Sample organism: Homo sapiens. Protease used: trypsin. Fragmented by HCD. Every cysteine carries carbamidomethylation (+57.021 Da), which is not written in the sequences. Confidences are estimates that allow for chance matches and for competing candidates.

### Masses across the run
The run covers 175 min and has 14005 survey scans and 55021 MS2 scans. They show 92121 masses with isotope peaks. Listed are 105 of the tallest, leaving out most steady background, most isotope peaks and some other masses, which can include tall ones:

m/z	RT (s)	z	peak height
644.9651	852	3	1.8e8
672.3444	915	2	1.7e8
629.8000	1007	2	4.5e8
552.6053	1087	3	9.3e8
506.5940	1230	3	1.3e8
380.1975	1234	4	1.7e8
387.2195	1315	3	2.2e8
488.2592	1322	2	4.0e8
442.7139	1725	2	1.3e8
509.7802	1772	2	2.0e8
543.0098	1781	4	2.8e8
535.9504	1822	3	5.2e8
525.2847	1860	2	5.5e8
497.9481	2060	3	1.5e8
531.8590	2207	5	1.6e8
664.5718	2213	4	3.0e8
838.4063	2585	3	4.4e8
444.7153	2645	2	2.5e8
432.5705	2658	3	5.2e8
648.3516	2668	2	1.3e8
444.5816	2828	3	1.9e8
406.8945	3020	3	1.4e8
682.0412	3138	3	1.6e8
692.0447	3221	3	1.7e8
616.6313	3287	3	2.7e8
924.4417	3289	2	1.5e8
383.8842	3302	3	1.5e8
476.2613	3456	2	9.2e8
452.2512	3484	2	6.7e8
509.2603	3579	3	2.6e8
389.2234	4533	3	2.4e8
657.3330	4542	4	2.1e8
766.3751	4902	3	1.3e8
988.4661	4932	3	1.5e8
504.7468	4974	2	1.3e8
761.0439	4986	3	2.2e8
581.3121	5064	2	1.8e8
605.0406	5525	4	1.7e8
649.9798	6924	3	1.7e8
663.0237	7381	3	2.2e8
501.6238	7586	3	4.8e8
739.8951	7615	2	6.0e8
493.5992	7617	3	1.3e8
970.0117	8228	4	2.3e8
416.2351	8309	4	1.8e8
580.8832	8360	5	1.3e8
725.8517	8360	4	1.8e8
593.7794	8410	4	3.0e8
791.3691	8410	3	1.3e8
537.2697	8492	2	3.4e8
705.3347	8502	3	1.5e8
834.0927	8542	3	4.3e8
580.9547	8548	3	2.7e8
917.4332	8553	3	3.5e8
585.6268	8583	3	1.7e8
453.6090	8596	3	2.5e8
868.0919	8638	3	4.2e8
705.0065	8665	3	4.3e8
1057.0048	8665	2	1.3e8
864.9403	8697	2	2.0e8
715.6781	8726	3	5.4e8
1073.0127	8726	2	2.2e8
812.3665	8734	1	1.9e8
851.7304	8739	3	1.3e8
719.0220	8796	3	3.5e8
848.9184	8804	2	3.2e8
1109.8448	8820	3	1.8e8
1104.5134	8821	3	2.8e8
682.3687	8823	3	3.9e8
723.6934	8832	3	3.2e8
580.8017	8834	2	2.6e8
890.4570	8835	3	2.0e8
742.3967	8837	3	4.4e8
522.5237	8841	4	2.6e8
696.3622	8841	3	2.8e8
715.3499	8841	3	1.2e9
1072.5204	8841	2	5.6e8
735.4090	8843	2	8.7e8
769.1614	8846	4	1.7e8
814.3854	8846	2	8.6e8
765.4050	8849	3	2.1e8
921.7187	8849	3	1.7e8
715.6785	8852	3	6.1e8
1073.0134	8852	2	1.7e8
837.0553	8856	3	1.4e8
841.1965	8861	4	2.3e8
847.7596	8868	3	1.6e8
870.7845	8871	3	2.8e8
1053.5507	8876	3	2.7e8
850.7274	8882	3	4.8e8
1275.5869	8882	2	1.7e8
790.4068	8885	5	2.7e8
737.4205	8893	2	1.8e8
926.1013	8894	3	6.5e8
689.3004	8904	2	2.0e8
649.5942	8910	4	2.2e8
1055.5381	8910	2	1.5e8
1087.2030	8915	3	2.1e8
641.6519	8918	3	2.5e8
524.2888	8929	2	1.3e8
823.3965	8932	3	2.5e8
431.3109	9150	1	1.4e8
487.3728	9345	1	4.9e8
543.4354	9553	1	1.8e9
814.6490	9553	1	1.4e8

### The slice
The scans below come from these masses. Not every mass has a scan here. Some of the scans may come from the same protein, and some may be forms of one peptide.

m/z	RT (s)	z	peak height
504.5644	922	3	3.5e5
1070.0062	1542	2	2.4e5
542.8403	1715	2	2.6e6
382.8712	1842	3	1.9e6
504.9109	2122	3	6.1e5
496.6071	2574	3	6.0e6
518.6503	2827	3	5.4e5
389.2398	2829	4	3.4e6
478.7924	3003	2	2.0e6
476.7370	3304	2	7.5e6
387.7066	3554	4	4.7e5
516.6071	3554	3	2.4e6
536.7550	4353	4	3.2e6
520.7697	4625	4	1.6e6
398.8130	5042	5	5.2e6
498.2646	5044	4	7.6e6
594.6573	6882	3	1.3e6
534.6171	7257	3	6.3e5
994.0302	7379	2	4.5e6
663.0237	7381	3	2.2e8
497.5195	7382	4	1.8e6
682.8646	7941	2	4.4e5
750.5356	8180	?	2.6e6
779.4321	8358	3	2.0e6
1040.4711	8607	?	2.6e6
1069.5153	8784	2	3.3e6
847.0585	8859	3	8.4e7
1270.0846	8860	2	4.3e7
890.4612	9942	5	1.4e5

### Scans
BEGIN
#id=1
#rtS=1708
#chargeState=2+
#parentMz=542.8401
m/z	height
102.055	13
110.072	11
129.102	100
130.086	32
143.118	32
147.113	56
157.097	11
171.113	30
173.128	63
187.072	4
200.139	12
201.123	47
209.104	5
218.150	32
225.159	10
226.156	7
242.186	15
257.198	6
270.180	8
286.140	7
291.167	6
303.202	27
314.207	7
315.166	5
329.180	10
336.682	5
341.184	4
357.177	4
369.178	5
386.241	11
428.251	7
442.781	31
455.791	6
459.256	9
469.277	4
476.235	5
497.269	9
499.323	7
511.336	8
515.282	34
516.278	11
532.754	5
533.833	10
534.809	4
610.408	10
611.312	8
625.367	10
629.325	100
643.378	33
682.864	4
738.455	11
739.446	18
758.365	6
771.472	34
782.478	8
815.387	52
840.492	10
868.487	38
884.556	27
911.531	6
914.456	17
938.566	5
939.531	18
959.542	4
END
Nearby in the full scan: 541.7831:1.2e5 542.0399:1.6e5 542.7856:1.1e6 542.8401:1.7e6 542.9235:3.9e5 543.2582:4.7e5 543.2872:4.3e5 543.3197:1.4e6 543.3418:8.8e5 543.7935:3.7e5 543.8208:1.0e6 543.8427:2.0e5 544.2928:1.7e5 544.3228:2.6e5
Sequence: SLLKKPDGVK (prob. 99%)
From: Calcium/calmodulin-dependent protein kinase type II subunit delta (CAMK2D, Q13557)
Assignments:
  129.10 y1-H2O
  130.09 y1-NH3
  147.11 y1
  173.13 a2
  201.12 b2
  303.20 y3
  314.21 b3
  341.18 internal KPD
  369.18 internal PDGV
  386.24 y7^2
  442.78 y8^2
  469.28 internal KKPD
  497.27 y5-H2O
  499.32 y9^2
  515.28 y5
  533.83 p-H2O^2
  625.37 y6-H2O
  643.38 y6
  771.47 y7
  782.48 b7
  884.56 y8
  938.57 b9
Probable co-eluting peptide: RQIIVEEAK, 2+, precursor 543.32. Ions: y2 218.15, y4 476.24, b4 511.34, b6 739.45, b7 868.49, b8 939.53

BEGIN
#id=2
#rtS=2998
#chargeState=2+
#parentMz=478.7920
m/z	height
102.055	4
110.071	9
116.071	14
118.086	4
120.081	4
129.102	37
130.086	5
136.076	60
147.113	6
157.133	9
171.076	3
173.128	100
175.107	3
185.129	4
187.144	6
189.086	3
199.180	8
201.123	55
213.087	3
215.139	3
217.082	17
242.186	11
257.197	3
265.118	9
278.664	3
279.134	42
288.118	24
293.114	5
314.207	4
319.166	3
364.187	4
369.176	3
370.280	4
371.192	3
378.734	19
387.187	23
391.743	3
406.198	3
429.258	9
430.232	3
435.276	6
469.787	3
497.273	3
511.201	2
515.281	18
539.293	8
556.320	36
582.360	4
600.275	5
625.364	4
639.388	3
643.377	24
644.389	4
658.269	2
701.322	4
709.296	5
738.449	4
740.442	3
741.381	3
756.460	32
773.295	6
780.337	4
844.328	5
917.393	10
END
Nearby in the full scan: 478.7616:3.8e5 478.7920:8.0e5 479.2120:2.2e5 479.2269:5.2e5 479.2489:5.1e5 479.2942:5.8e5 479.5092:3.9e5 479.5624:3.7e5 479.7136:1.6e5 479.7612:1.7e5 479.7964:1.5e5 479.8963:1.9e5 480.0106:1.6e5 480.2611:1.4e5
Compared with scan 1, the neutral mass is about 128.10 Da lighter. Recurring here: that scan's b2 and b3. Shifted by that mass: scan 1's y3 to 175.11 (y2 here), y5 to 387.19 (y4 here), y6 to 515.28 (y5 here), y7 to 643.38 (y6 here), y8 to 756.46 (y7 here).
Sequence: SLLKKPDGV (prob. 99%)
From: Calcium/calmodulin-dependent protein kinase type II subunit delta (CAMK2D, Q13557)
Assignments:
  118.09 y1
  173.13 a2
  175.11 y2
  201.12 b2
  213.09 internal PD
  242.19 internal LK
  257.20 internal KK
  314.21 b3
  369.18 y4-H2O
  370.28 internal LKK
  378.73 y7^2
  387.19 y4
  391.74 b7^2
  435.28 y8^2
  469.79 p-H2O^2
  497.27 y5-H2O
  515.28 y5
  625.36 y6-H2O
  643.38 y6
  738.45 y7-H2O
  756.46 y7

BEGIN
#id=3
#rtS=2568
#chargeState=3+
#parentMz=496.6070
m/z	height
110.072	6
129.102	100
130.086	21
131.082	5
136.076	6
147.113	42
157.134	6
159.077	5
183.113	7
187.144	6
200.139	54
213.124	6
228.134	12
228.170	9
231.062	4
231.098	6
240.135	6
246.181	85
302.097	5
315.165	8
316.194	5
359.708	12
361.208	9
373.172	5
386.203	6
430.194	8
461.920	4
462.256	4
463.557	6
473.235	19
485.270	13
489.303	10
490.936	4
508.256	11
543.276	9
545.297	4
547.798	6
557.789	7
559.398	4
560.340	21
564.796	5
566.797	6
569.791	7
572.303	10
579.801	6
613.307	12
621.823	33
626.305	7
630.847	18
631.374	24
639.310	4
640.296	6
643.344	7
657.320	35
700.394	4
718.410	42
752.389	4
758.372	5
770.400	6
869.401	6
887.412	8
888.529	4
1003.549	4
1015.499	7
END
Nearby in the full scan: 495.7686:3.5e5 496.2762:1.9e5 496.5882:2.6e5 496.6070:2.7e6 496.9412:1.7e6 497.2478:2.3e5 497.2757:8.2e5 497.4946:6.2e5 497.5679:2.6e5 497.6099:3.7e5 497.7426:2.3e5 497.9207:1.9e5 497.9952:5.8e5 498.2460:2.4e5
Sequence: NLKEDGISAAKDVK (prob. 99%)
From: Guanine nucleotide-binding protein G(o) subunit alpha (GNAO1, P09471)
Assignments:
  129.10 y1-H2O
  130.09 y1-NH3
  131.08 internal SA-CO
  147.11 y1
  159.08 internal SA
  200.14 a2
  228.13 b2
  228.17 y2-H2O
  246.18 y2
  302.10 internal EDG
  315.17 internal AKD
  316.19 y6^2
  359.71 y7^2
  361.21 y3
  373.17 internal KED
  386.20 internal AAKD
  430.19 internal KEDG
  485.27 b4
  489.30 y4
  490.94 p-NH3^3
  557.79 y11-H2O^2
  560.34 y5
  566.80 y11^2
  613.31 b12-NH3^2
  621.82 b12^2
  630.85 y12^2
  631.37 y6
  639.31 b6-H2O
  640.30 b6-NH3
  657.32 b6
  700.39 y7-H2O
  718.41 y7
  752.39 b7-H2O
  770.40 b7
  1003.55 y10

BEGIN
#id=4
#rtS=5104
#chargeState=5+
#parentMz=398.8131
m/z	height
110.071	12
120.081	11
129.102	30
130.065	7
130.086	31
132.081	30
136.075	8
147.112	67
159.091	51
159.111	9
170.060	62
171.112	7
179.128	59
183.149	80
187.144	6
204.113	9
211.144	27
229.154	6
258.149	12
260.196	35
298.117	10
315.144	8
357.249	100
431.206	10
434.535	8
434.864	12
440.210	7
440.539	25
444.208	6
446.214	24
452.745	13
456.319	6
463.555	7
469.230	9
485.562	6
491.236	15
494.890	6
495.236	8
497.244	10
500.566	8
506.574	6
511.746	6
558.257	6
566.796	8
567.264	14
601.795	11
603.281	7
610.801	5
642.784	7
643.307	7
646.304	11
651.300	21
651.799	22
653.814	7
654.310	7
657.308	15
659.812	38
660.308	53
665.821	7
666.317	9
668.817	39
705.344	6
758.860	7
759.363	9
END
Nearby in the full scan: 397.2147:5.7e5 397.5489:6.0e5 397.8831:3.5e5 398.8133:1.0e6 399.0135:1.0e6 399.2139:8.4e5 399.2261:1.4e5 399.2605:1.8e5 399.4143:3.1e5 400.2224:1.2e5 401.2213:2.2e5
Sequence: WQNVHFHRSGSPTVPIK (prob. 90%)
From: Calcium/calmodulin-dependent protein kinase type II subunit delta (CAMK2D, Q13557)
Assignments:
  110.07 immonium H
  120.08 immonium F
  129.10 y1-H2O
  130.09 y1-NH3
  147.11 y1
  159.09 immonium W
  179.13 y3^2
  183.15 internal PI-CO
  211.14 internal PI
  260.20 y2
  298.12 b2-NH3
  315.14 b2
  357.25 y3
  446.21 b11^3
  456.32 y4
  659.81 b11-H2O^2
  660.31 b11-NH3^2
  668.82 b11^2
  758.86 b13-H2O^2
  759.36 b13-H2O^2 iso1

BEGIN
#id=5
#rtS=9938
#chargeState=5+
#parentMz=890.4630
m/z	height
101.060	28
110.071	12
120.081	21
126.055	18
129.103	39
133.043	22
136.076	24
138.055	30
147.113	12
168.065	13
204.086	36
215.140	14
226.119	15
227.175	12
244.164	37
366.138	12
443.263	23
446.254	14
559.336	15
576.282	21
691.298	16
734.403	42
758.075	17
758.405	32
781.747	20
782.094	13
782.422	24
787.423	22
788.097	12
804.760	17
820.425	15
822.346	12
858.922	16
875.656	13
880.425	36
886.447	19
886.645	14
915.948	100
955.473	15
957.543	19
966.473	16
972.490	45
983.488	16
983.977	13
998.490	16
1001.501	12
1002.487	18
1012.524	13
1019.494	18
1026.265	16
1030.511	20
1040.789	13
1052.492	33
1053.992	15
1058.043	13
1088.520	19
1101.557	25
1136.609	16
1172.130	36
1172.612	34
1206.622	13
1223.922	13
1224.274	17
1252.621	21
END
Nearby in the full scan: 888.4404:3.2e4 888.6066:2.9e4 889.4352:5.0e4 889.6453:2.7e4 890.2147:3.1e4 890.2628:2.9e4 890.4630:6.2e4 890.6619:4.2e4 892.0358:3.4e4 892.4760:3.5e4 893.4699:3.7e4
Sequence: SNKPIHTIILNPHVHLVGDDAACIAYIRLTQYMDGSGMPK via the M+2 peak (prob. 90%)
From: Calcium/calmodulin-dependent protein kinase type II subunit delta (CAMK2D, Q13557)
Assignments:
  110.07 immonium H
  129.10 y1-H2O
  133.04 immonium C(cam)
  136.08 immonium Y
  147.11 y1
  215.14 internal TI
  227.18 internal II
  244.16 y2
  446.25 b8^2
  559.34 b10^2
  576.28 y6
  691.30 y7
  734.40 b20^3
  758.08 b21^3
  758.41 b21^3 iso1
  781.75 b22^3
  822.35 y8
  880.43 y15^2
  886.45 p-H2O^5
  886.65 p-NH3^5
  915.95 y16^2
  957.54 b17^2
  972.49 y17^2
  1052.49 y18^2
  1136.61 b21^2
  1172.13 b22^2

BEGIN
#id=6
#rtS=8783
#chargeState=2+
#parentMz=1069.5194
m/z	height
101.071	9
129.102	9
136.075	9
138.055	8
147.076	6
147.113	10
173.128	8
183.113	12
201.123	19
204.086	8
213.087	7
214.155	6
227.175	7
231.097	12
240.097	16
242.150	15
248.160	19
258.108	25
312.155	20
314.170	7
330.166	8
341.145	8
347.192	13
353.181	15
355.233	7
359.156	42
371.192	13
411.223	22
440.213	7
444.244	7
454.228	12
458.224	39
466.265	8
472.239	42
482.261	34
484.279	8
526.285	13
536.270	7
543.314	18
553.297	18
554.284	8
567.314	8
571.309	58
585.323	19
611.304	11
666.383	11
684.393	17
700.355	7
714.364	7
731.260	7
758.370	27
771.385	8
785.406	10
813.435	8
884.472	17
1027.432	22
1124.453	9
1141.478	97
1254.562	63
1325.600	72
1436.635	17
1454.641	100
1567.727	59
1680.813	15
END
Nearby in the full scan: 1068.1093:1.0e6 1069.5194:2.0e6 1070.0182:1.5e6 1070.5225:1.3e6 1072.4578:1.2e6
Sequence: VTEQLIEAINN(-nh3)GDFEAYTK (prob. 65%); VTEQLIEAIN(-nh3)NGDFEAYTK (prob. 10%)
Same sequence; the site is what is uncertain.
From: Calcium/calmodulin-dependent protein kinase type II subunit delta (CAMK2D, Q13557), if the peptide is right
Assignments, assuming the first:
  101.07 immonium Q
  129.10 y1-H2O
  136.08 immonium Y
  147.11 y1
  173.13 a2
  183.11 b2-H2O
  201.12 b2
  213.09 internal TE-H2O
  214.16 internal QL-CO
  227.18 internal LI
  231.10 internal TE
  240.10 internal EQ-H2O
  242.15 internal QL
  248.16 y2
  258.11 internal EQ
  312.16 b3-H2O
  314.17 internal IEA
  330.17 b3
  341.15 internal TEQ-H2O
  353.18 internal EQL-H2O
  355.23 internal QLI
  359.16 internal TEQ
  371.19 internal EQL
  411.22 y3
  440.21 b4-H2O
  458.22 b4
  472.24 internal TEQL
  482.26 y4
  484.28 internal EQLI
  543.31 a5
  553.30 b5-H2O
  554.28 b5-NH3
  571.31 b5
  611.30 y5
  666.38 b6-H2O
  684.39 b6
  758.37 y6
  813.44 b7
  884.47 b8
  1027.43 y9
  1124.45 y10-NH3
  1141.48 y10
  1254.56 y11
  1325.60 y12
  1436.64 y13-H2O
  1454.64 y13
  1567.73 y14
  1680.81 y15

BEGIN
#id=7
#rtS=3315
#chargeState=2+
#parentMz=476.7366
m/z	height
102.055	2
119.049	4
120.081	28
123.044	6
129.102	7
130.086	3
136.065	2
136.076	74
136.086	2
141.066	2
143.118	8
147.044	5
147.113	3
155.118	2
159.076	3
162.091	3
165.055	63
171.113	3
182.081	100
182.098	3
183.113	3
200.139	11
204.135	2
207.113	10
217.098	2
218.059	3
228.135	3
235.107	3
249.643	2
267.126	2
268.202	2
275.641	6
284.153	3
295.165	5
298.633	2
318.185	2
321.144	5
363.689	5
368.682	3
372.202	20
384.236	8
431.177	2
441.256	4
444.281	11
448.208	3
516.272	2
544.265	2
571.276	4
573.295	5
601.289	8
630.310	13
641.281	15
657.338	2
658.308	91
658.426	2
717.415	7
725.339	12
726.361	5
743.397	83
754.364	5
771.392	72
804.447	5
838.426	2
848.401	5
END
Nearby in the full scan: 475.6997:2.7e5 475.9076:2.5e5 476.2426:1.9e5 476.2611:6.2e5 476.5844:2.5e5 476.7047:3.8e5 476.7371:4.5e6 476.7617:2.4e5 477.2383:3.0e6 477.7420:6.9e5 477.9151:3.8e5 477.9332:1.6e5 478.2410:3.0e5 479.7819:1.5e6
Sequence: NLRGCGLY (prob. 99%)
From: Guanine nucleotide-binding protein G(o) subunit alpha (GNAO1, P09471)
Assignments:
  136.08 immonium Y
  143.12 internal GL-CO
  171.11 internal GL
  182.08 y1
  200.14 a2
  218.06 internal GC
  228.14 b2
  295.17 y2
  321.14 b6-NH3^2
  384.24 b3
  441.26 b4
  573.30 a5
  601.29 b5
  630.31 a6
  641.28 b6-NH3
  658.31 b6
  725.34 y6
  743.40 a7
  754.36 b7-NH3
  771.39 b7
  838.43 y7

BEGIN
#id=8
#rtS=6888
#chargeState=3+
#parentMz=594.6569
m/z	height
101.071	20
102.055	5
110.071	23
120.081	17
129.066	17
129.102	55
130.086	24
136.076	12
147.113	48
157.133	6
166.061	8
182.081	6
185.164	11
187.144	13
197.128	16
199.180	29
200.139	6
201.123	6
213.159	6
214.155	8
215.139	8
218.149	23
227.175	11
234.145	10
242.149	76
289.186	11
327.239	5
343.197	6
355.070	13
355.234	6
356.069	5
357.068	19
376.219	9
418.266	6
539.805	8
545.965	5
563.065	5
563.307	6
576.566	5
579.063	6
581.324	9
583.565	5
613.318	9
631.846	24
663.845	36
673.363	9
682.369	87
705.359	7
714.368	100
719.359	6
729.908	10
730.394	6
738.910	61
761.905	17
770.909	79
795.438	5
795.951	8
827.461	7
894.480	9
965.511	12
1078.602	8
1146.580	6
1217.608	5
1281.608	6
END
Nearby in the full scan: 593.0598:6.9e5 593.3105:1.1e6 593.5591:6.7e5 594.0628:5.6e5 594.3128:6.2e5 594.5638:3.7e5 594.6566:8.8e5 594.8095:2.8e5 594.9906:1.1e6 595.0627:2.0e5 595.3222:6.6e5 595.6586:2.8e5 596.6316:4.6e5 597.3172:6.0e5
Sequence: GAILTTM(ox)LATRNFSAAK (prob. 99%)
From: Calcium/calmodulin-dependent protein kinase type II subunit delta (CAMK2D, Q13557) (or a close relative)
Assignments:
  101.07 a2
  120.08 immonium F
  129.07 b2
  129.10 y1-H2O
  130.09 y1-NH3
  147.11 y1
  187.14 internal LT-CO
  197.13 internal LT-H2O
  199.18 internal IL-CO
  200.14 y2-H2O
  201.12 y2-NH3
  214.16 a3
  215.14 internal LT
  218.15 y2
  227.18 internal IL
  242.15 b3
  289.19 y3
  327.24 a4
  355.23 b4
  376.22 y4
  539.81 y10^2
  581.32 y11-CH4SO^2
  613.32 y11^2
  631.85 y12-CH4SO^2
  663.85 y12^2
  682.37 y13-CH4SO^2
  705.36 y13-H2O^2
  714.37 y13^2
  738.91 y14-CH4SO^2
  761.91 y14-H2O^2
  770.91 y14^2
  894.48 y8
  965.51 y9
  1078.60 y10

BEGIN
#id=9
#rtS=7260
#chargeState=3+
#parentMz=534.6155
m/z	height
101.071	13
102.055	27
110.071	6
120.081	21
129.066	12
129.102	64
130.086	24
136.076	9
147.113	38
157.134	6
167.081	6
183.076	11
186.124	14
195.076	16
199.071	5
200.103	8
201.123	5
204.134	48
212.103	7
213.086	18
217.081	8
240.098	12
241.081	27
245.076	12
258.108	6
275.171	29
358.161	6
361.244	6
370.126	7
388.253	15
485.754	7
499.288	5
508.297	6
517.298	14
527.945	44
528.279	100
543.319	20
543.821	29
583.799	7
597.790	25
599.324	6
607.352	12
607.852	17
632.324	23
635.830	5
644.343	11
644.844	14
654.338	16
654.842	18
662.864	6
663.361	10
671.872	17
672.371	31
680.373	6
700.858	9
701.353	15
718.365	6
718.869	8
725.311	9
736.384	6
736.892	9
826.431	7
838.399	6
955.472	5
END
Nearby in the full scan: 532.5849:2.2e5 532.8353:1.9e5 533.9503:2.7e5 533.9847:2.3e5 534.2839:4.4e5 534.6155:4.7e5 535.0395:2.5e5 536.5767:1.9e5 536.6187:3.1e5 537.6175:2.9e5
Sequence: QEEQARLLDELAGK via the M+2 peak (prob. 99%)
From: Laminin subunit beta-1 (LAMB1, P07942)
Assignments:
  101.07 a1
  102.06 immonium E
  129.07 internal AG
  129.10 y1-H2O
  130.09 y1-NH3
  147.11 y1
  186.12 y2-H2O
  200.10 internal QA
  204.13 y2
  217.08 internal DE-CO
  240.10 b2-H2O
  241.08 b2-NH3
  245.08 internal DE
  258.11 b2
  275.17 y3
  358.16 internal LDE
  370.13 b3-NH3
  388.25 y4
  499.29 y5-H2O
  517.30 y5
  527.95 p-H2O^3
  528.28 p-H2O^3 iso1
  543.32 y10^2
  543.82 y10^2 iso1
  597.79 b10-H2O^2
  607.35 y11^2
  607.85 y11^2 iso1
  632.32 y6
  654.34 b11-H2O^2
  654.84 b11-H2O^2 iso1
  662.86 y12-H2O^2
  663.36 y12-NH3^2
  671.87 y12^2
  672.37 y12^2 iso1
  718.37 b13-H2O^2
  718.87 b13-H2O^2 iso1
  736.38 y13^2
  838.40 b7-NH3

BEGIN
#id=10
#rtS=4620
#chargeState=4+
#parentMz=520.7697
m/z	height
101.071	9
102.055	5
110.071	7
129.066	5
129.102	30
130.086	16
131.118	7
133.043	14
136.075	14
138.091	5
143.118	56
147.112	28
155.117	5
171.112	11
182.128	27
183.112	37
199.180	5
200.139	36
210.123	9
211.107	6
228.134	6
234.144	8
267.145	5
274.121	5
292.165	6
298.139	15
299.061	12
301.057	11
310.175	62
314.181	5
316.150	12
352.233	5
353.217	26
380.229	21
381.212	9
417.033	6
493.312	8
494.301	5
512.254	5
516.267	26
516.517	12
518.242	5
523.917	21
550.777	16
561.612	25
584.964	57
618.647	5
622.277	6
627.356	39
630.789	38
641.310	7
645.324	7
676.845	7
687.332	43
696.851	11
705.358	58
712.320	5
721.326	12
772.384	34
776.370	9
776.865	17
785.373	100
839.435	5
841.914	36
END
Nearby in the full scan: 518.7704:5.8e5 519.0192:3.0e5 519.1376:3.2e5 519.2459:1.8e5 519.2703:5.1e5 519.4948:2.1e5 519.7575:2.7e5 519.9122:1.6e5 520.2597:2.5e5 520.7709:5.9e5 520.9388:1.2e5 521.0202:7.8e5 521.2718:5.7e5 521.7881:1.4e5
Sequence: QVGIICGQESTRRIGDYK (prob. 90%)
From: TGF-beta-activated kinase 1 and MAP3K7-binding protein 1 (TAB1, Q15750)
Assignments:
  101.07 a1
  102.06 immonium E
  129.10 y1-H2O
  130.09 y1-NH3
  133.04 immonium C(cam)
  136.08 immonium Y
  143.12 internal GI-CO
  147.11 y1
  171.11 internal GI
  200.14 a2
  210.12 b2-H2O
  211.11 b2-NH3
  228.13 b2
  267.15 b3-H2O
  274.12 internal IC
  292.17 y2-H2O
  310.18 y2
  380.23 b4-H2O
  381.21 b4-NH3
  493.31 b5-H2O
  494.30 b5-NH3
  516.27 p-H2O^4
  516.52 p-NH3^4
  523.92 y13^3
  561.61 y14^3
  645.32 b17^3
  676.85 y11^2
  696.85 y12-NH3^2
  705.36 y12^2
  776.37 y13-H2O^2
  776.87 y13-NH3^2
  785.37 y13^2
  841.91 y14^2

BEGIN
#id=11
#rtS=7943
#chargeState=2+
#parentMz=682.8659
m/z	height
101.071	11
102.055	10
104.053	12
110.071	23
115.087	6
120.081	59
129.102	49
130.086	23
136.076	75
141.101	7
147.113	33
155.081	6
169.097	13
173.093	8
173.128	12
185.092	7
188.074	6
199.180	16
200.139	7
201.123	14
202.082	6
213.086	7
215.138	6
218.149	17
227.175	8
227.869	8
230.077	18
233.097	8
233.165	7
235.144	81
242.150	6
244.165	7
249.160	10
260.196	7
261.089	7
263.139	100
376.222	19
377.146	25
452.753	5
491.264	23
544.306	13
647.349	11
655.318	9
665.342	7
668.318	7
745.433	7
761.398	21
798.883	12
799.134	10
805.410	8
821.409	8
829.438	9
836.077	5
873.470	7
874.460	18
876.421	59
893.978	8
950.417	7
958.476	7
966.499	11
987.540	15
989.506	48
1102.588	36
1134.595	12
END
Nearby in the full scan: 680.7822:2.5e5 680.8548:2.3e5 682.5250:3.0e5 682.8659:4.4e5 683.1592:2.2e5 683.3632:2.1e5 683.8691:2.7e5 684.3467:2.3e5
Sequence: VYLLDNGVCIAK (prob. 99%)
From: Regulating synaptic membrane exocytosis protein 2 (RIMS2, Q9UQ26)
Assignments:
  129.10 y1-H2O
  130.09 y1-NH3
  136.08 immonium Y
  147.11 y1
  199.18 internal LL-CO
  200.14 y2-H2O
  201.12 y2-NH3
  202.08 internal DN-CO
  218.15 y2
  227.18 internal LL
  230.08 internal DN
  235.14 a2
  263.14 b2
  376.22 b3
  491.26 y4
  647.35 y6
  761.40 y7
  874.46 b8
  876.42 y8
  989.51 y9
  1102.59 y10

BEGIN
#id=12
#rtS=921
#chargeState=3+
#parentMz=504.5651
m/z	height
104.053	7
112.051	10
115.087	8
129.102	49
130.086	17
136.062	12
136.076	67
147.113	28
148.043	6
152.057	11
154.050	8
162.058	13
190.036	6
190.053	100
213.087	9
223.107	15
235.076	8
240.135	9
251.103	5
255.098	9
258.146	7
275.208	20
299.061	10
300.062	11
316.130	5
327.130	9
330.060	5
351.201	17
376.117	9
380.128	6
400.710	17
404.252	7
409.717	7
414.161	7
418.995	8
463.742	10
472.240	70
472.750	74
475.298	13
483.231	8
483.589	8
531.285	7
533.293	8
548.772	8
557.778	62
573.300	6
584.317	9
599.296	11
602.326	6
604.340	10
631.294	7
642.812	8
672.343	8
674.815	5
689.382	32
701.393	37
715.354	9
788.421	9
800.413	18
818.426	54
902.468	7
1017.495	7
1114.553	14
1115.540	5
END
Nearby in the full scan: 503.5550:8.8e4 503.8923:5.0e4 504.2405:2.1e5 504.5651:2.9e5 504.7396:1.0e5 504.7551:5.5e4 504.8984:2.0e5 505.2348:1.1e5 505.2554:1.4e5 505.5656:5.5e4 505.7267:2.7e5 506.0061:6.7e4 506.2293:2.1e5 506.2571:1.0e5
Sequence: YSM(ox)PDNSPETRAK (prob. 99%)
From: Tensin-1 (TNS1, Q9HBL0)
Assignments:
  104.05 immonium M
  129.10 y1-H2O
  130.09 y1-NH3
  136.08 immonium Y
  147.11 y1
  223.11 a2
  251.10 b2
  327.13 internal PDN
  351.20 y6^2
  380.13 b3-H2O
  414.16 internal PDNS
  475.30 y4
  483.23 p-CH4SO^3
  548.77 y10-H2O^2
  557.78 y10^2
  599.30 y11-CH4SO^2
  604.34 y5
  631.29 y11^2
  642.81 y12-CH4SO^2
  674.82 y12^2
  701.39 y6
  788.42 y7
  902.47 y8
  1017.50 y9
  1114.55 y10

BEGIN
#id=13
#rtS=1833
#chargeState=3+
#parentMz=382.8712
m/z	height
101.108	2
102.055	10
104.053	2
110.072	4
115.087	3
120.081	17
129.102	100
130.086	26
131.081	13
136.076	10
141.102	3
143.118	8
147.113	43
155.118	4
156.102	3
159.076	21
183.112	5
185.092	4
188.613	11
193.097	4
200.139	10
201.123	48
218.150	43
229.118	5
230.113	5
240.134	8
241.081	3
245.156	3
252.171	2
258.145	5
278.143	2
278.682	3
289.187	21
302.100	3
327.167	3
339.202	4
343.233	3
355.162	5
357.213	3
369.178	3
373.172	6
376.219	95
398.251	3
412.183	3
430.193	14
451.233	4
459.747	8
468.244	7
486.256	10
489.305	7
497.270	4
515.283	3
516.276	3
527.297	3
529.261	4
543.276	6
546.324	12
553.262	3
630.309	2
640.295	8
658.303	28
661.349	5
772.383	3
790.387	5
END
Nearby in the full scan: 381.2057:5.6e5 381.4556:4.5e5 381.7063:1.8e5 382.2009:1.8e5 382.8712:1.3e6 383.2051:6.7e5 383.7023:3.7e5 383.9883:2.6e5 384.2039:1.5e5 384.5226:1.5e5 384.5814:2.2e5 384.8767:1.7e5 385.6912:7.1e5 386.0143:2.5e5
Sequence: N(deam)LKEDGISAAK (prob. 99%)
From: Guanine nucleotide-binding protein G(o) subunit alpha (GNAO1, P09471)
Assignments:
  101.11 immonium K
  102.06 immonium E
  129.10 y1-H2O
  130.09 y1-NH3
  131.08 internal SA-CO
  147.11 y1
  159.08 internal SA
  188.61 y4^2
  200.14 y2-H2O
  201.12 a2
  218.15 y2
  229.12 b2
  230.11 internal SAA
  240.13 internal KE-H2O
  245.16 y5^2
  258.15 internal KE
  289.19 y3
  302.10 internal EDG
  339.20 b3-H2O
  355.16 internal KED-H2O
  357.21 b3
  373.17 internal KED
  376.22 y4
  430.19 internal KEDG
  451.23 y9-NH3^2
  459.75 y9^2
  468.24 b4-H2O
  486.26 b4
  489.31 y5
  546.32 y6
  630.31 a6
  640.30 b6-H2O
  658.30 b6
  661.35 y7
  772.38 y8-H2O
  790.39 y8

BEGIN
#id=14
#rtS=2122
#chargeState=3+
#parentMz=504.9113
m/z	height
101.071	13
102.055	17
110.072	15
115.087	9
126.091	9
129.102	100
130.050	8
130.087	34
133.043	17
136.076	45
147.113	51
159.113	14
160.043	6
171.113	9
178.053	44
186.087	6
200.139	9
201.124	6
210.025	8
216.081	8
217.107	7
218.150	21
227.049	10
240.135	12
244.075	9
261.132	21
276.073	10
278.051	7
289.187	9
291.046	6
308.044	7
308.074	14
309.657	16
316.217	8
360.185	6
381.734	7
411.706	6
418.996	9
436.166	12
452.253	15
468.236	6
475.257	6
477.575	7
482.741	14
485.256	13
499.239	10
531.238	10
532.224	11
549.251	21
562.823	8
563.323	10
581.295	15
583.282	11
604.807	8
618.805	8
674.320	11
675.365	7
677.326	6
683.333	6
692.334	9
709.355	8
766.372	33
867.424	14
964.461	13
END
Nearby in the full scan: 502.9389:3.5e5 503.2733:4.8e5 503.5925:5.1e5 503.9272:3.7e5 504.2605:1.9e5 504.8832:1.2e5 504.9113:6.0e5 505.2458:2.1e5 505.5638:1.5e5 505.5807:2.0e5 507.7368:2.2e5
Sequence: CM(ox)KIPTGQEYAAK (prob. 99%)
From: Calcium/calmodulin-dependent protein kinase type II subunit delta (CAMK2D, Q13557)
Assignments:
  101.07 immonium Q
  102.06 immonium E
  129.10 y1-H2O
  130.09 y1-NH3
  133.04 a1
  136.08 immonium Y
  147.11 y1
  186.09 internal GQ
  200.14 y2-H2O
  201.12 y2-NH3
  218.15 y2
  244.08 b2-CH4SO
  289.19 y3
  308.07 b2
  436.17 b3
  452.25 y4
  482.74 y9^2
  485.26 b4-CH4SO
  499.24 p-NH3^3
  531.24 b9^2
  532.22 b4-NH3
  549.25 b4
  581.30 y5
  692.33 y6-NH3
  709.36 y6
  766.37 y7
  867.42 y8
  964.46 y9

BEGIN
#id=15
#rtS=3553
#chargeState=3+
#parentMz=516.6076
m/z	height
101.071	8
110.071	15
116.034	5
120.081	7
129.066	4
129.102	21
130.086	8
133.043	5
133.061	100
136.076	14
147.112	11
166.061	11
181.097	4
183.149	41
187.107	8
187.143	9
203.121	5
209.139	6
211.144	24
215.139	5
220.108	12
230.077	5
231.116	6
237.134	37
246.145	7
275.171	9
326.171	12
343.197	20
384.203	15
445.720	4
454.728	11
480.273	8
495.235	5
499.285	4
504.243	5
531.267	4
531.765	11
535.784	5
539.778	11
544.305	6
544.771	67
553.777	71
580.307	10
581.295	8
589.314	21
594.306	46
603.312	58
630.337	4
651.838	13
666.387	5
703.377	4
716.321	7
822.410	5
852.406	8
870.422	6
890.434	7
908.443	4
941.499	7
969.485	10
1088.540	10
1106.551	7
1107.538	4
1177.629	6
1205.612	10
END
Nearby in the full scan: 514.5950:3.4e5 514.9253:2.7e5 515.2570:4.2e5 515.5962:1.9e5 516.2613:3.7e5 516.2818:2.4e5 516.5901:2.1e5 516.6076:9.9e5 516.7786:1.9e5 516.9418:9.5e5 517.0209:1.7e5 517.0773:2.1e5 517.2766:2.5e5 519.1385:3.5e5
Sequence: VHFHRSGSPTVPIN (prob. 99%)
From: a variant or close relative of Calcium/calmodulin-dependent protein kinase type II subunit delta (CAMK2D, Q13557)
Assignments:
  110.07 immonium H
  116.03 y1-NH3
  120.08 immonium F
  133.06 y1
  183.15 internal PI-CO
  209.14 a2
  211.14 internal PI
  237.13 b2
  246.15 y2
  326.17 y3-NH3
  343.20 y3
  384.20 b3
  445.72 b8-H2O^2
  454.73 b8^2
  544.77 b10-H2O^2
  553.78 b10^2
  594.31 b11-H2O^2
  603.31 b11^2
  651.84 b12^2
  890.43 b8-H2O
  908.44 b8
  1088.54 b10-H2O
  1106.55 b10
  1205.61 b11

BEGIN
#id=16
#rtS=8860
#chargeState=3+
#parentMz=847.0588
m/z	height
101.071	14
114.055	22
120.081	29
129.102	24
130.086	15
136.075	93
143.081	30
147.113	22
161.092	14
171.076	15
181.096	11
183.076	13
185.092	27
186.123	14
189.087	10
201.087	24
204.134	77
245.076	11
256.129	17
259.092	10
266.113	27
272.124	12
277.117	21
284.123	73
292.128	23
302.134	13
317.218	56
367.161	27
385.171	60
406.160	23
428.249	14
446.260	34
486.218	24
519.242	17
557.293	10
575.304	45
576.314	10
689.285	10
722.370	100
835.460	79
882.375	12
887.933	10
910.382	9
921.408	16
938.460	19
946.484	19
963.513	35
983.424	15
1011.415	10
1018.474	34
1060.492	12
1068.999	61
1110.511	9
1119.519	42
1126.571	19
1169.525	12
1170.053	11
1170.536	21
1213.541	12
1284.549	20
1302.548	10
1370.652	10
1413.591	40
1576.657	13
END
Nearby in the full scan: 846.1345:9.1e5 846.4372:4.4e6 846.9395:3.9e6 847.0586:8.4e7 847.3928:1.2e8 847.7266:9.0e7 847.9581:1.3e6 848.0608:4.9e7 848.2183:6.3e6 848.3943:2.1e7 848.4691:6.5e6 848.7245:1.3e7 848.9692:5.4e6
Sequence: (ac)-ASTTTCTRFTDEYQLFEELGK (prob. 99%)
From: Calcium/calmodulin-dependent protein kinase type II subunit delta (CAMK2D, Q13557)
Assignments:
  101.07 immonium Q
  114.06 b1
  120.08 immonium F
  129.10 y1-H2O
  130.09 y1-NH3
  136.08 immonium Y
  147.11 y1
  161.09 internal ST-CO
  171.08 internal ST-H2O
  183.08 b2-H2O
  186.12 y2-H2O
  189.09 internal ST
  201.09 b2
  204.13 y2
  245.08 internal DE
  259.09 internal EE
  277.12 internal FE
  284.12 b3-H2O
  292.13 internal YQ
  302.13 b3
  317.22 y3
  385.17 b4-H2O
  406.16 internal FEE
  428.25 y4-H2O
  446.26 y4
  486.22 b5-H2O
  519.24 internal LFEE
  557.29 y5-H2O
  575.30 y5
  722.37 y6
  835.46 y7
  887.93 y14^2
  921.41 b8
  938.46 y15^2
  946.48 y8-NH3
  963.51 y8
  1018.47 y16^2
  1060.49 y17-NH3^2
  1069.00 y17^2
  1110.51 y18-H2O^2
  1119.52 y18^2
  1126.57 y9
  1169.53 b10
  1170.05 y19^2
  1284.55 b11
  1370.65 y11
  1413.59 b12
  1576.66 b13

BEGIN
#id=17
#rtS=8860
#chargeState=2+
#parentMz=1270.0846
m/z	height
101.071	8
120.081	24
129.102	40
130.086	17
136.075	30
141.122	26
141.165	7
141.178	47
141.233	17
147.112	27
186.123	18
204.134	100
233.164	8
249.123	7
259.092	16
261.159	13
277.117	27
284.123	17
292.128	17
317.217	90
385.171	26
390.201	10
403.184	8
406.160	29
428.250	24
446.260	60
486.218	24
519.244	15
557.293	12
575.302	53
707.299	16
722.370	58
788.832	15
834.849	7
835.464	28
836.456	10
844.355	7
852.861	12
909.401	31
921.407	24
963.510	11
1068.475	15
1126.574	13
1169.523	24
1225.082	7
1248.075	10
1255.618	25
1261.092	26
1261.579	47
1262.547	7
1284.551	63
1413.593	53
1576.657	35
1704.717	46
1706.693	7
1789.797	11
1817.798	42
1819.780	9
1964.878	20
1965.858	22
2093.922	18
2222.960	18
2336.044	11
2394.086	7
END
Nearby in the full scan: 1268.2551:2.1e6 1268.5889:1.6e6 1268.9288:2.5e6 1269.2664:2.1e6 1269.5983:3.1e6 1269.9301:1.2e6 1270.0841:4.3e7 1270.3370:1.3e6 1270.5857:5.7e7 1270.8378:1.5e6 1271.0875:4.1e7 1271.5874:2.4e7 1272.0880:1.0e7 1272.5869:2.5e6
Same neutral mass as scan 16, at another charge and at about the same time. The peaks in common include scan 16's y1, y2, y3, y4, y5, y6, y8 and y9.
Sequence: (ac)-ASTTTCTRFTDEYQLFEELGK (prob. 99%)
From: Calcium/calmodulin-dependent protein kinase type II subunit delta (CAMK2D, Q13557)
Assignments:
  101.07 immonium Q
  120.08 immonium F
  129.10 y1-H2O
  130.09 y1-NH3
  136.08 immonium Y
  147.11 y1
  186.12 y2-H2O
  204.13 y2
  233.16 internal LF-CO
  249.12 internal FT
  259.09 internal EE
  261.16 internal LF
  277.12 internal FE
  284.12 b3-H2O
  292.13 internal YQ
  317.22 y3
  385.17 b4-H2O
  390.20 internal LFE
  403.18 b4
  406.16 internal FEE
  428.25 y4-H2O
  446.26 y4
  486.22 b5-H2O
  519.24 internal LFEE
  557.29 y5-H2O
  575.30 y5
  707.30 b12^2
  722.37 y6
  788.83 b13^2
  844.36 b14-NH3^2
  852.86 b14^2
  909.40 b15^2
  921.41 b8
  963.51 y8
  1068.48 b9
  1126.57 y9
  1169.52 b10
  1255.62 y10
  1261.58 p-NH3^2
  1284.55 b11
  1413.59 b12
  1576.66 b13
  1704.72 b14
  1789.80 a15
  1817.80 b15
  1964.88 b16
  2093.92 b17
  2222.96 b18
  2336.04 b19

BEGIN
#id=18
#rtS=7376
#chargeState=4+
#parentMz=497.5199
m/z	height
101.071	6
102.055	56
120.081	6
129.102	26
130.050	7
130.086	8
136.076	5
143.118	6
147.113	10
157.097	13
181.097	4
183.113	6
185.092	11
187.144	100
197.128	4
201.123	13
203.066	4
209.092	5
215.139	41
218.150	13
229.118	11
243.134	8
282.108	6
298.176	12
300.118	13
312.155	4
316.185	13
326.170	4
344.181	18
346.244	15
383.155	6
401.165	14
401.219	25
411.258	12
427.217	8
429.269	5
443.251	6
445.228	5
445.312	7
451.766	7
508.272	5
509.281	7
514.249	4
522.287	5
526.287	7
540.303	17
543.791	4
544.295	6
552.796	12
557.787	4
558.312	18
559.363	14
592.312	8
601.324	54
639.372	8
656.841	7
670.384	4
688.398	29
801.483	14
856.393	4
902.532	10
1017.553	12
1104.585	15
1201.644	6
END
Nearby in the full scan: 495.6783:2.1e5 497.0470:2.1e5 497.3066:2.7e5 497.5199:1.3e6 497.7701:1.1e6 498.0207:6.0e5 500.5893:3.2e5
Sequence: TITLEVEPSDTIENVKAK (prob. 99%)
From: Ubiquitin-ribosomal protein eS31 fusion protein (RPS27A, P62979) (or a close relative)
Assignments:
  102.06 immonium E
  129.10 y1-H2O
  130.09 y1-NH3
  147.11 y1
  157.10 internal PS-CO
  185.09 internal PS
  187.14 a2
  197.13 b2-H2O
  201.12 y2-NH3
  203.07 internal SD
  215.14 b2
  218.15 y2
  229.12 internal EV
  243.13 internal LE
  282.11 internal PSD-H2O
  298.18 b3-H2O
  300.12 internal PSD
  316.19 b3
  326.17 internal VEP
  344.18 internal TLE
  346.24 y3
  401.17 internal PSDT
  401.22 y11^3
  411.26 b4-H2O
  429.27 b4
  443.25 y8-NH3^2
  445.31 y4
  451.77 y8^2
  509.28 y9^2
  514.25 internal PSDTI
  540.30 b5-H2O
  543.79 y10-H2O^2
  552.80 y10^2
  558.31 b5
  592.31 y11-H2O^2
  601.32 y11^2
  639.37 b6-H2O
  656.84 y12-H2O^2
  670.38 y6-H2O
  688.40 y6
  801.48 y7
  902.53 y8
  1017.55 y9
  1104.59 y10
  1201.64 y11

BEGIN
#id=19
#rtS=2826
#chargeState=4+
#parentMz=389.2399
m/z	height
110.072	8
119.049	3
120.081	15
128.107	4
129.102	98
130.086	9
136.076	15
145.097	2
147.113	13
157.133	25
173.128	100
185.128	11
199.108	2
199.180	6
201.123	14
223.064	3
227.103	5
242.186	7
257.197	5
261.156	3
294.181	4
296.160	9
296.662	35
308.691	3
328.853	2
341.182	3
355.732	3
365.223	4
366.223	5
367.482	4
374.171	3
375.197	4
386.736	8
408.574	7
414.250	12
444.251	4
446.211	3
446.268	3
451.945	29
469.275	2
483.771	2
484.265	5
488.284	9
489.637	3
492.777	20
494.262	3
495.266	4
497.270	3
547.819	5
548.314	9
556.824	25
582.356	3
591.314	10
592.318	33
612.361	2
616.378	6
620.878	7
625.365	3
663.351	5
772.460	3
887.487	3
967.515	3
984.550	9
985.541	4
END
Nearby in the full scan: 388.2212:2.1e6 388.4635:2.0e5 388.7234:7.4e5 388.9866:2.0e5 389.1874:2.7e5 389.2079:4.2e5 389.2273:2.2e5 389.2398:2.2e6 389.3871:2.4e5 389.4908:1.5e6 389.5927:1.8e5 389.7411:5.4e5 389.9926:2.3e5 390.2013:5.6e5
Relative to scan 1, this peptide measures about 469.26 Da heavier. Recurring here: scan 1's b2 and y1. Moved by the same mass: scan 1's y3 to 772.46 (y7 here), y5 to 984.55 (y9 here).
Sequence: SLLKKPDGVKINNK (prob. 99%)
From: a variant or close relative of Calcium/calmodulin-dependent protein kinase type II subunit delta (CAMK2D, Q13557)
Assignments:
  129.10 y1-H2O
  130.09 y1-NH3
  147.11 y1
  173.13 a2
  201.12 b2
  242.19 internal LK
  257.20 internal KK
  261.16 y2
  308.69 y5^2
  328.85 y9^3
  341.18 internal KPD
  367.48 y13^4
  375.20 y3
  386.74 y7^2
  414.25 y11^3
  444.25 y8^2
  451.95 y12^3
  469.28 internal KKPD
  483.77 y9-H2O^2
  484.27 y9-NH3^2
  488.28 y4
  489.64 y13^3
  492.78 y9^2
  497.27 internal PDGVK
  547.82 y10-H2O^2
  548.31 y10-NH3^2
  556.82 y10^2
  612.36 y11-NH3^2
  616.38 y5
  772.46 y7
  887.49 y8
  967.52 y9-NH3
  984.55 y9

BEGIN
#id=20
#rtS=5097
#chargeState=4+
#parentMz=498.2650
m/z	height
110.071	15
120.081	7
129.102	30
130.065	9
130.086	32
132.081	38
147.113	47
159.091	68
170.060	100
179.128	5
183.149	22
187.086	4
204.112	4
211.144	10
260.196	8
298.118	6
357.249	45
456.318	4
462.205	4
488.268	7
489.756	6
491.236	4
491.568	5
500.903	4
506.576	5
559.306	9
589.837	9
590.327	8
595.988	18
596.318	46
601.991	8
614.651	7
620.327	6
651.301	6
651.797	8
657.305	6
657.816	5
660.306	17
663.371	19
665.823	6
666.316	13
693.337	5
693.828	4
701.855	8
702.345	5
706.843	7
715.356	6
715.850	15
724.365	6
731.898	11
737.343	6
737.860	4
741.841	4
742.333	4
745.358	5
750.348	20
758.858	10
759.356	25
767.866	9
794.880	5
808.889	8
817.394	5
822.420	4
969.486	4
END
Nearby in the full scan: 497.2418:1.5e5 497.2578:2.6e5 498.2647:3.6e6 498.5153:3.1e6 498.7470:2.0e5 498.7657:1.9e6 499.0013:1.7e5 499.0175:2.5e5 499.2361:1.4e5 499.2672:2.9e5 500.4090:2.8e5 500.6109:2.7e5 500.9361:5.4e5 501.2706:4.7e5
The same neutral mass as scan 4, at another charge and at about the same time. Recurring here: scan 4's y1, y2, y3, y3^2 and y4.
Sequence: WQNVHFHRSGSPTVPIK (prob. 99%)
From: Calcium/calmodulin-dependent protein kinase type II subunit delta (CAMK2D, Q13557)
Assignments:
  110.07 immonium H
  120.08 immonium F
  129.10 y1-H2O
  130.09 y1-NH3
  147.11 y1
  159.09 immonium W
  179.13 y3^2
  183.15 internal PI-CO
  211.14 internal PI
  260.20 y2
  298.12 b2-NH3
  357.25 y3
  456.32 y4
  488.27 y13^3
  559.31 y15^3
  589.84 y11^2
  601.99 y16^3
  660.31 b11-NH3^2
  663.37 y12^2
  731.90 y13^2
  758.86 b13-H2O^2
  759.36 b13-NH3^2
  767.87 b13^2
  808.89 b14-NH3^2
  817.39 b14^2

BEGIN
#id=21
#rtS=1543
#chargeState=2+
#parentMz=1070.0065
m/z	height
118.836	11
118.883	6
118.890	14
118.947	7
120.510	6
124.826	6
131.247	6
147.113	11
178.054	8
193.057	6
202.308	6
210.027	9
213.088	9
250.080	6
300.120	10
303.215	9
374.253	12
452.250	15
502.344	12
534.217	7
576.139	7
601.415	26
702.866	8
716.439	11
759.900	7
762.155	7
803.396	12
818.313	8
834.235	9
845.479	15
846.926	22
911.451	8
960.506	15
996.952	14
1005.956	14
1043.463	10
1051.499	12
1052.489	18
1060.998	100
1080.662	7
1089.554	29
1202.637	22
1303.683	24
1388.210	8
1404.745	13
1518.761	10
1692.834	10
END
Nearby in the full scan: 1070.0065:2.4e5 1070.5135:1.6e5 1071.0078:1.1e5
Sequence: ESTESSNTTIEDEDVKARK (prob. 99%)
From: Calcium/calmodulin-dependent protein kinase type II subunit delta (CAMK2D, Q13557)
Assignments:
  147.11 y1
  300.12 b3-H2O
  303.22 y2
  374.25 y3
  502.34 y4
  601.42 y5
  702.87 y12^2
  716.44 y6
  759.90 y13^2
  803.40 y14^2
  818.31 b8-H2O
  845.48 y7
  846.93 y15^2
  911.45 y16^2
  960.51 y8
  996.95 b18^2
  1061.00 p-H2O^2
  1089.55 y9
  1202.64 y10
  1303.68 y11
  1404.75 y12
  1518.76 y13
  1692.83 y15

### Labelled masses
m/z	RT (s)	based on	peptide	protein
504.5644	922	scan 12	YSM(ox)PDNSPETRAK	TNS1
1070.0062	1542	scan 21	ESTESSNTTIEDEDVKARK	CAMK2D
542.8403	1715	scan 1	SLLKKPDGVK	CAMK2D
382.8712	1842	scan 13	N(deam)LKEDGISAAK	GNAO1
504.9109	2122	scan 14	CM(ox)KIPTGQEYAAK	CAMK2D
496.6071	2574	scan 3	NLKEDGISAAKDVK	GNAO1
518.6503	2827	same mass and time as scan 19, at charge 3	SLLKKPDGVKINNK	a variant or close relative of CAMK2D
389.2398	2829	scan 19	SLLKKPDGVKINNK	a variant or close relative of CAMK2D
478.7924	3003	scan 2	SLLKKPDGV	CAMK2D
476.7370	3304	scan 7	NLRGCGLY	GNAO1
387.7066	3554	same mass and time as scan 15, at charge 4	VHFHRSGSPTVPIN	a variant or close relative of CAMK2D
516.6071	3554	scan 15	VHFHRSGSPTVPIN	a variant or close relative of CAMK2D
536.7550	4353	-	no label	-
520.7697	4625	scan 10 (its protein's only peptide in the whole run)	QVGIICGQESTRRIGDYK	TAB1 (rests on one peptide)
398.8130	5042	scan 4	WQNVHFHRSGSPTVPIK	CAMK2D
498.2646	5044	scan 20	WQNVHFHRSGSPTVPIK	CAMK2D
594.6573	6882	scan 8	GAILTTM(ox)LATRNFSAAK	CAMK2D (or a close relative)
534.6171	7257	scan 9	QEEQARLLDELAGK via the M+2 peak	LAMB1
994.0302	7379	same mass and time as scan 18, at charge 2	TITLEVEPSDTIENVKAK	RPS27A (or a close relative)
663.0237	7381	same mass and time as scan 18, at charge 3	TITLEVEPSDTIENVKAK	RPS27A (or a close relative)
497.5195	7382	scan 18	TITLEVEPSDTIENVKAK	RPS27A (or a close relative)
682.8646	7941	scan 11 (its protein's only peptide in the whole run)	VYLLDNGVCIAK	RIMS2 (rests on one peptide)
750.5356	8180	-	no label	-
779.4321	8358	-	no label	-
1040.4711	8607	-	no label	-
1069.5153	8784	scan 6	VTEQLIEAINN(-nh3)GDFEAYTK (uncertain)	CAMK2D, if the peptide is right
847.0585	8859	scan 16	(ac)-ASTTTCTRFTDEYQLFEELGK	CAMK2D
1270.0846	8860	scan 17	(ac)-ASTTTCTRFTDEYQLFEELGK	CAMK2D
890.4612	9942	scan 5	SNKPIHTIILNPHVHLVGDDAACIAYIRLTQYMDGSGMPK via the M+2 peak	CAMK2D

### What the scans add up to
- Scans 1, 2, 4, 5, 8, 14, 15, 16, 17, 19, 20 and 21: 10 peptides of Calcium/calmodulin-dependent protein kinase type II subunit delta (CAMK2D, Q13557) or of its close relatives. Scan 6 may belong here too.
- Scans 3, 7 and 13: 3 peptides of Guanine nucleotide-binding protein G(o) subunit alpha (GNAO1, P09471). These scans cover residues 22-35 and 347-354 of its 354 residues.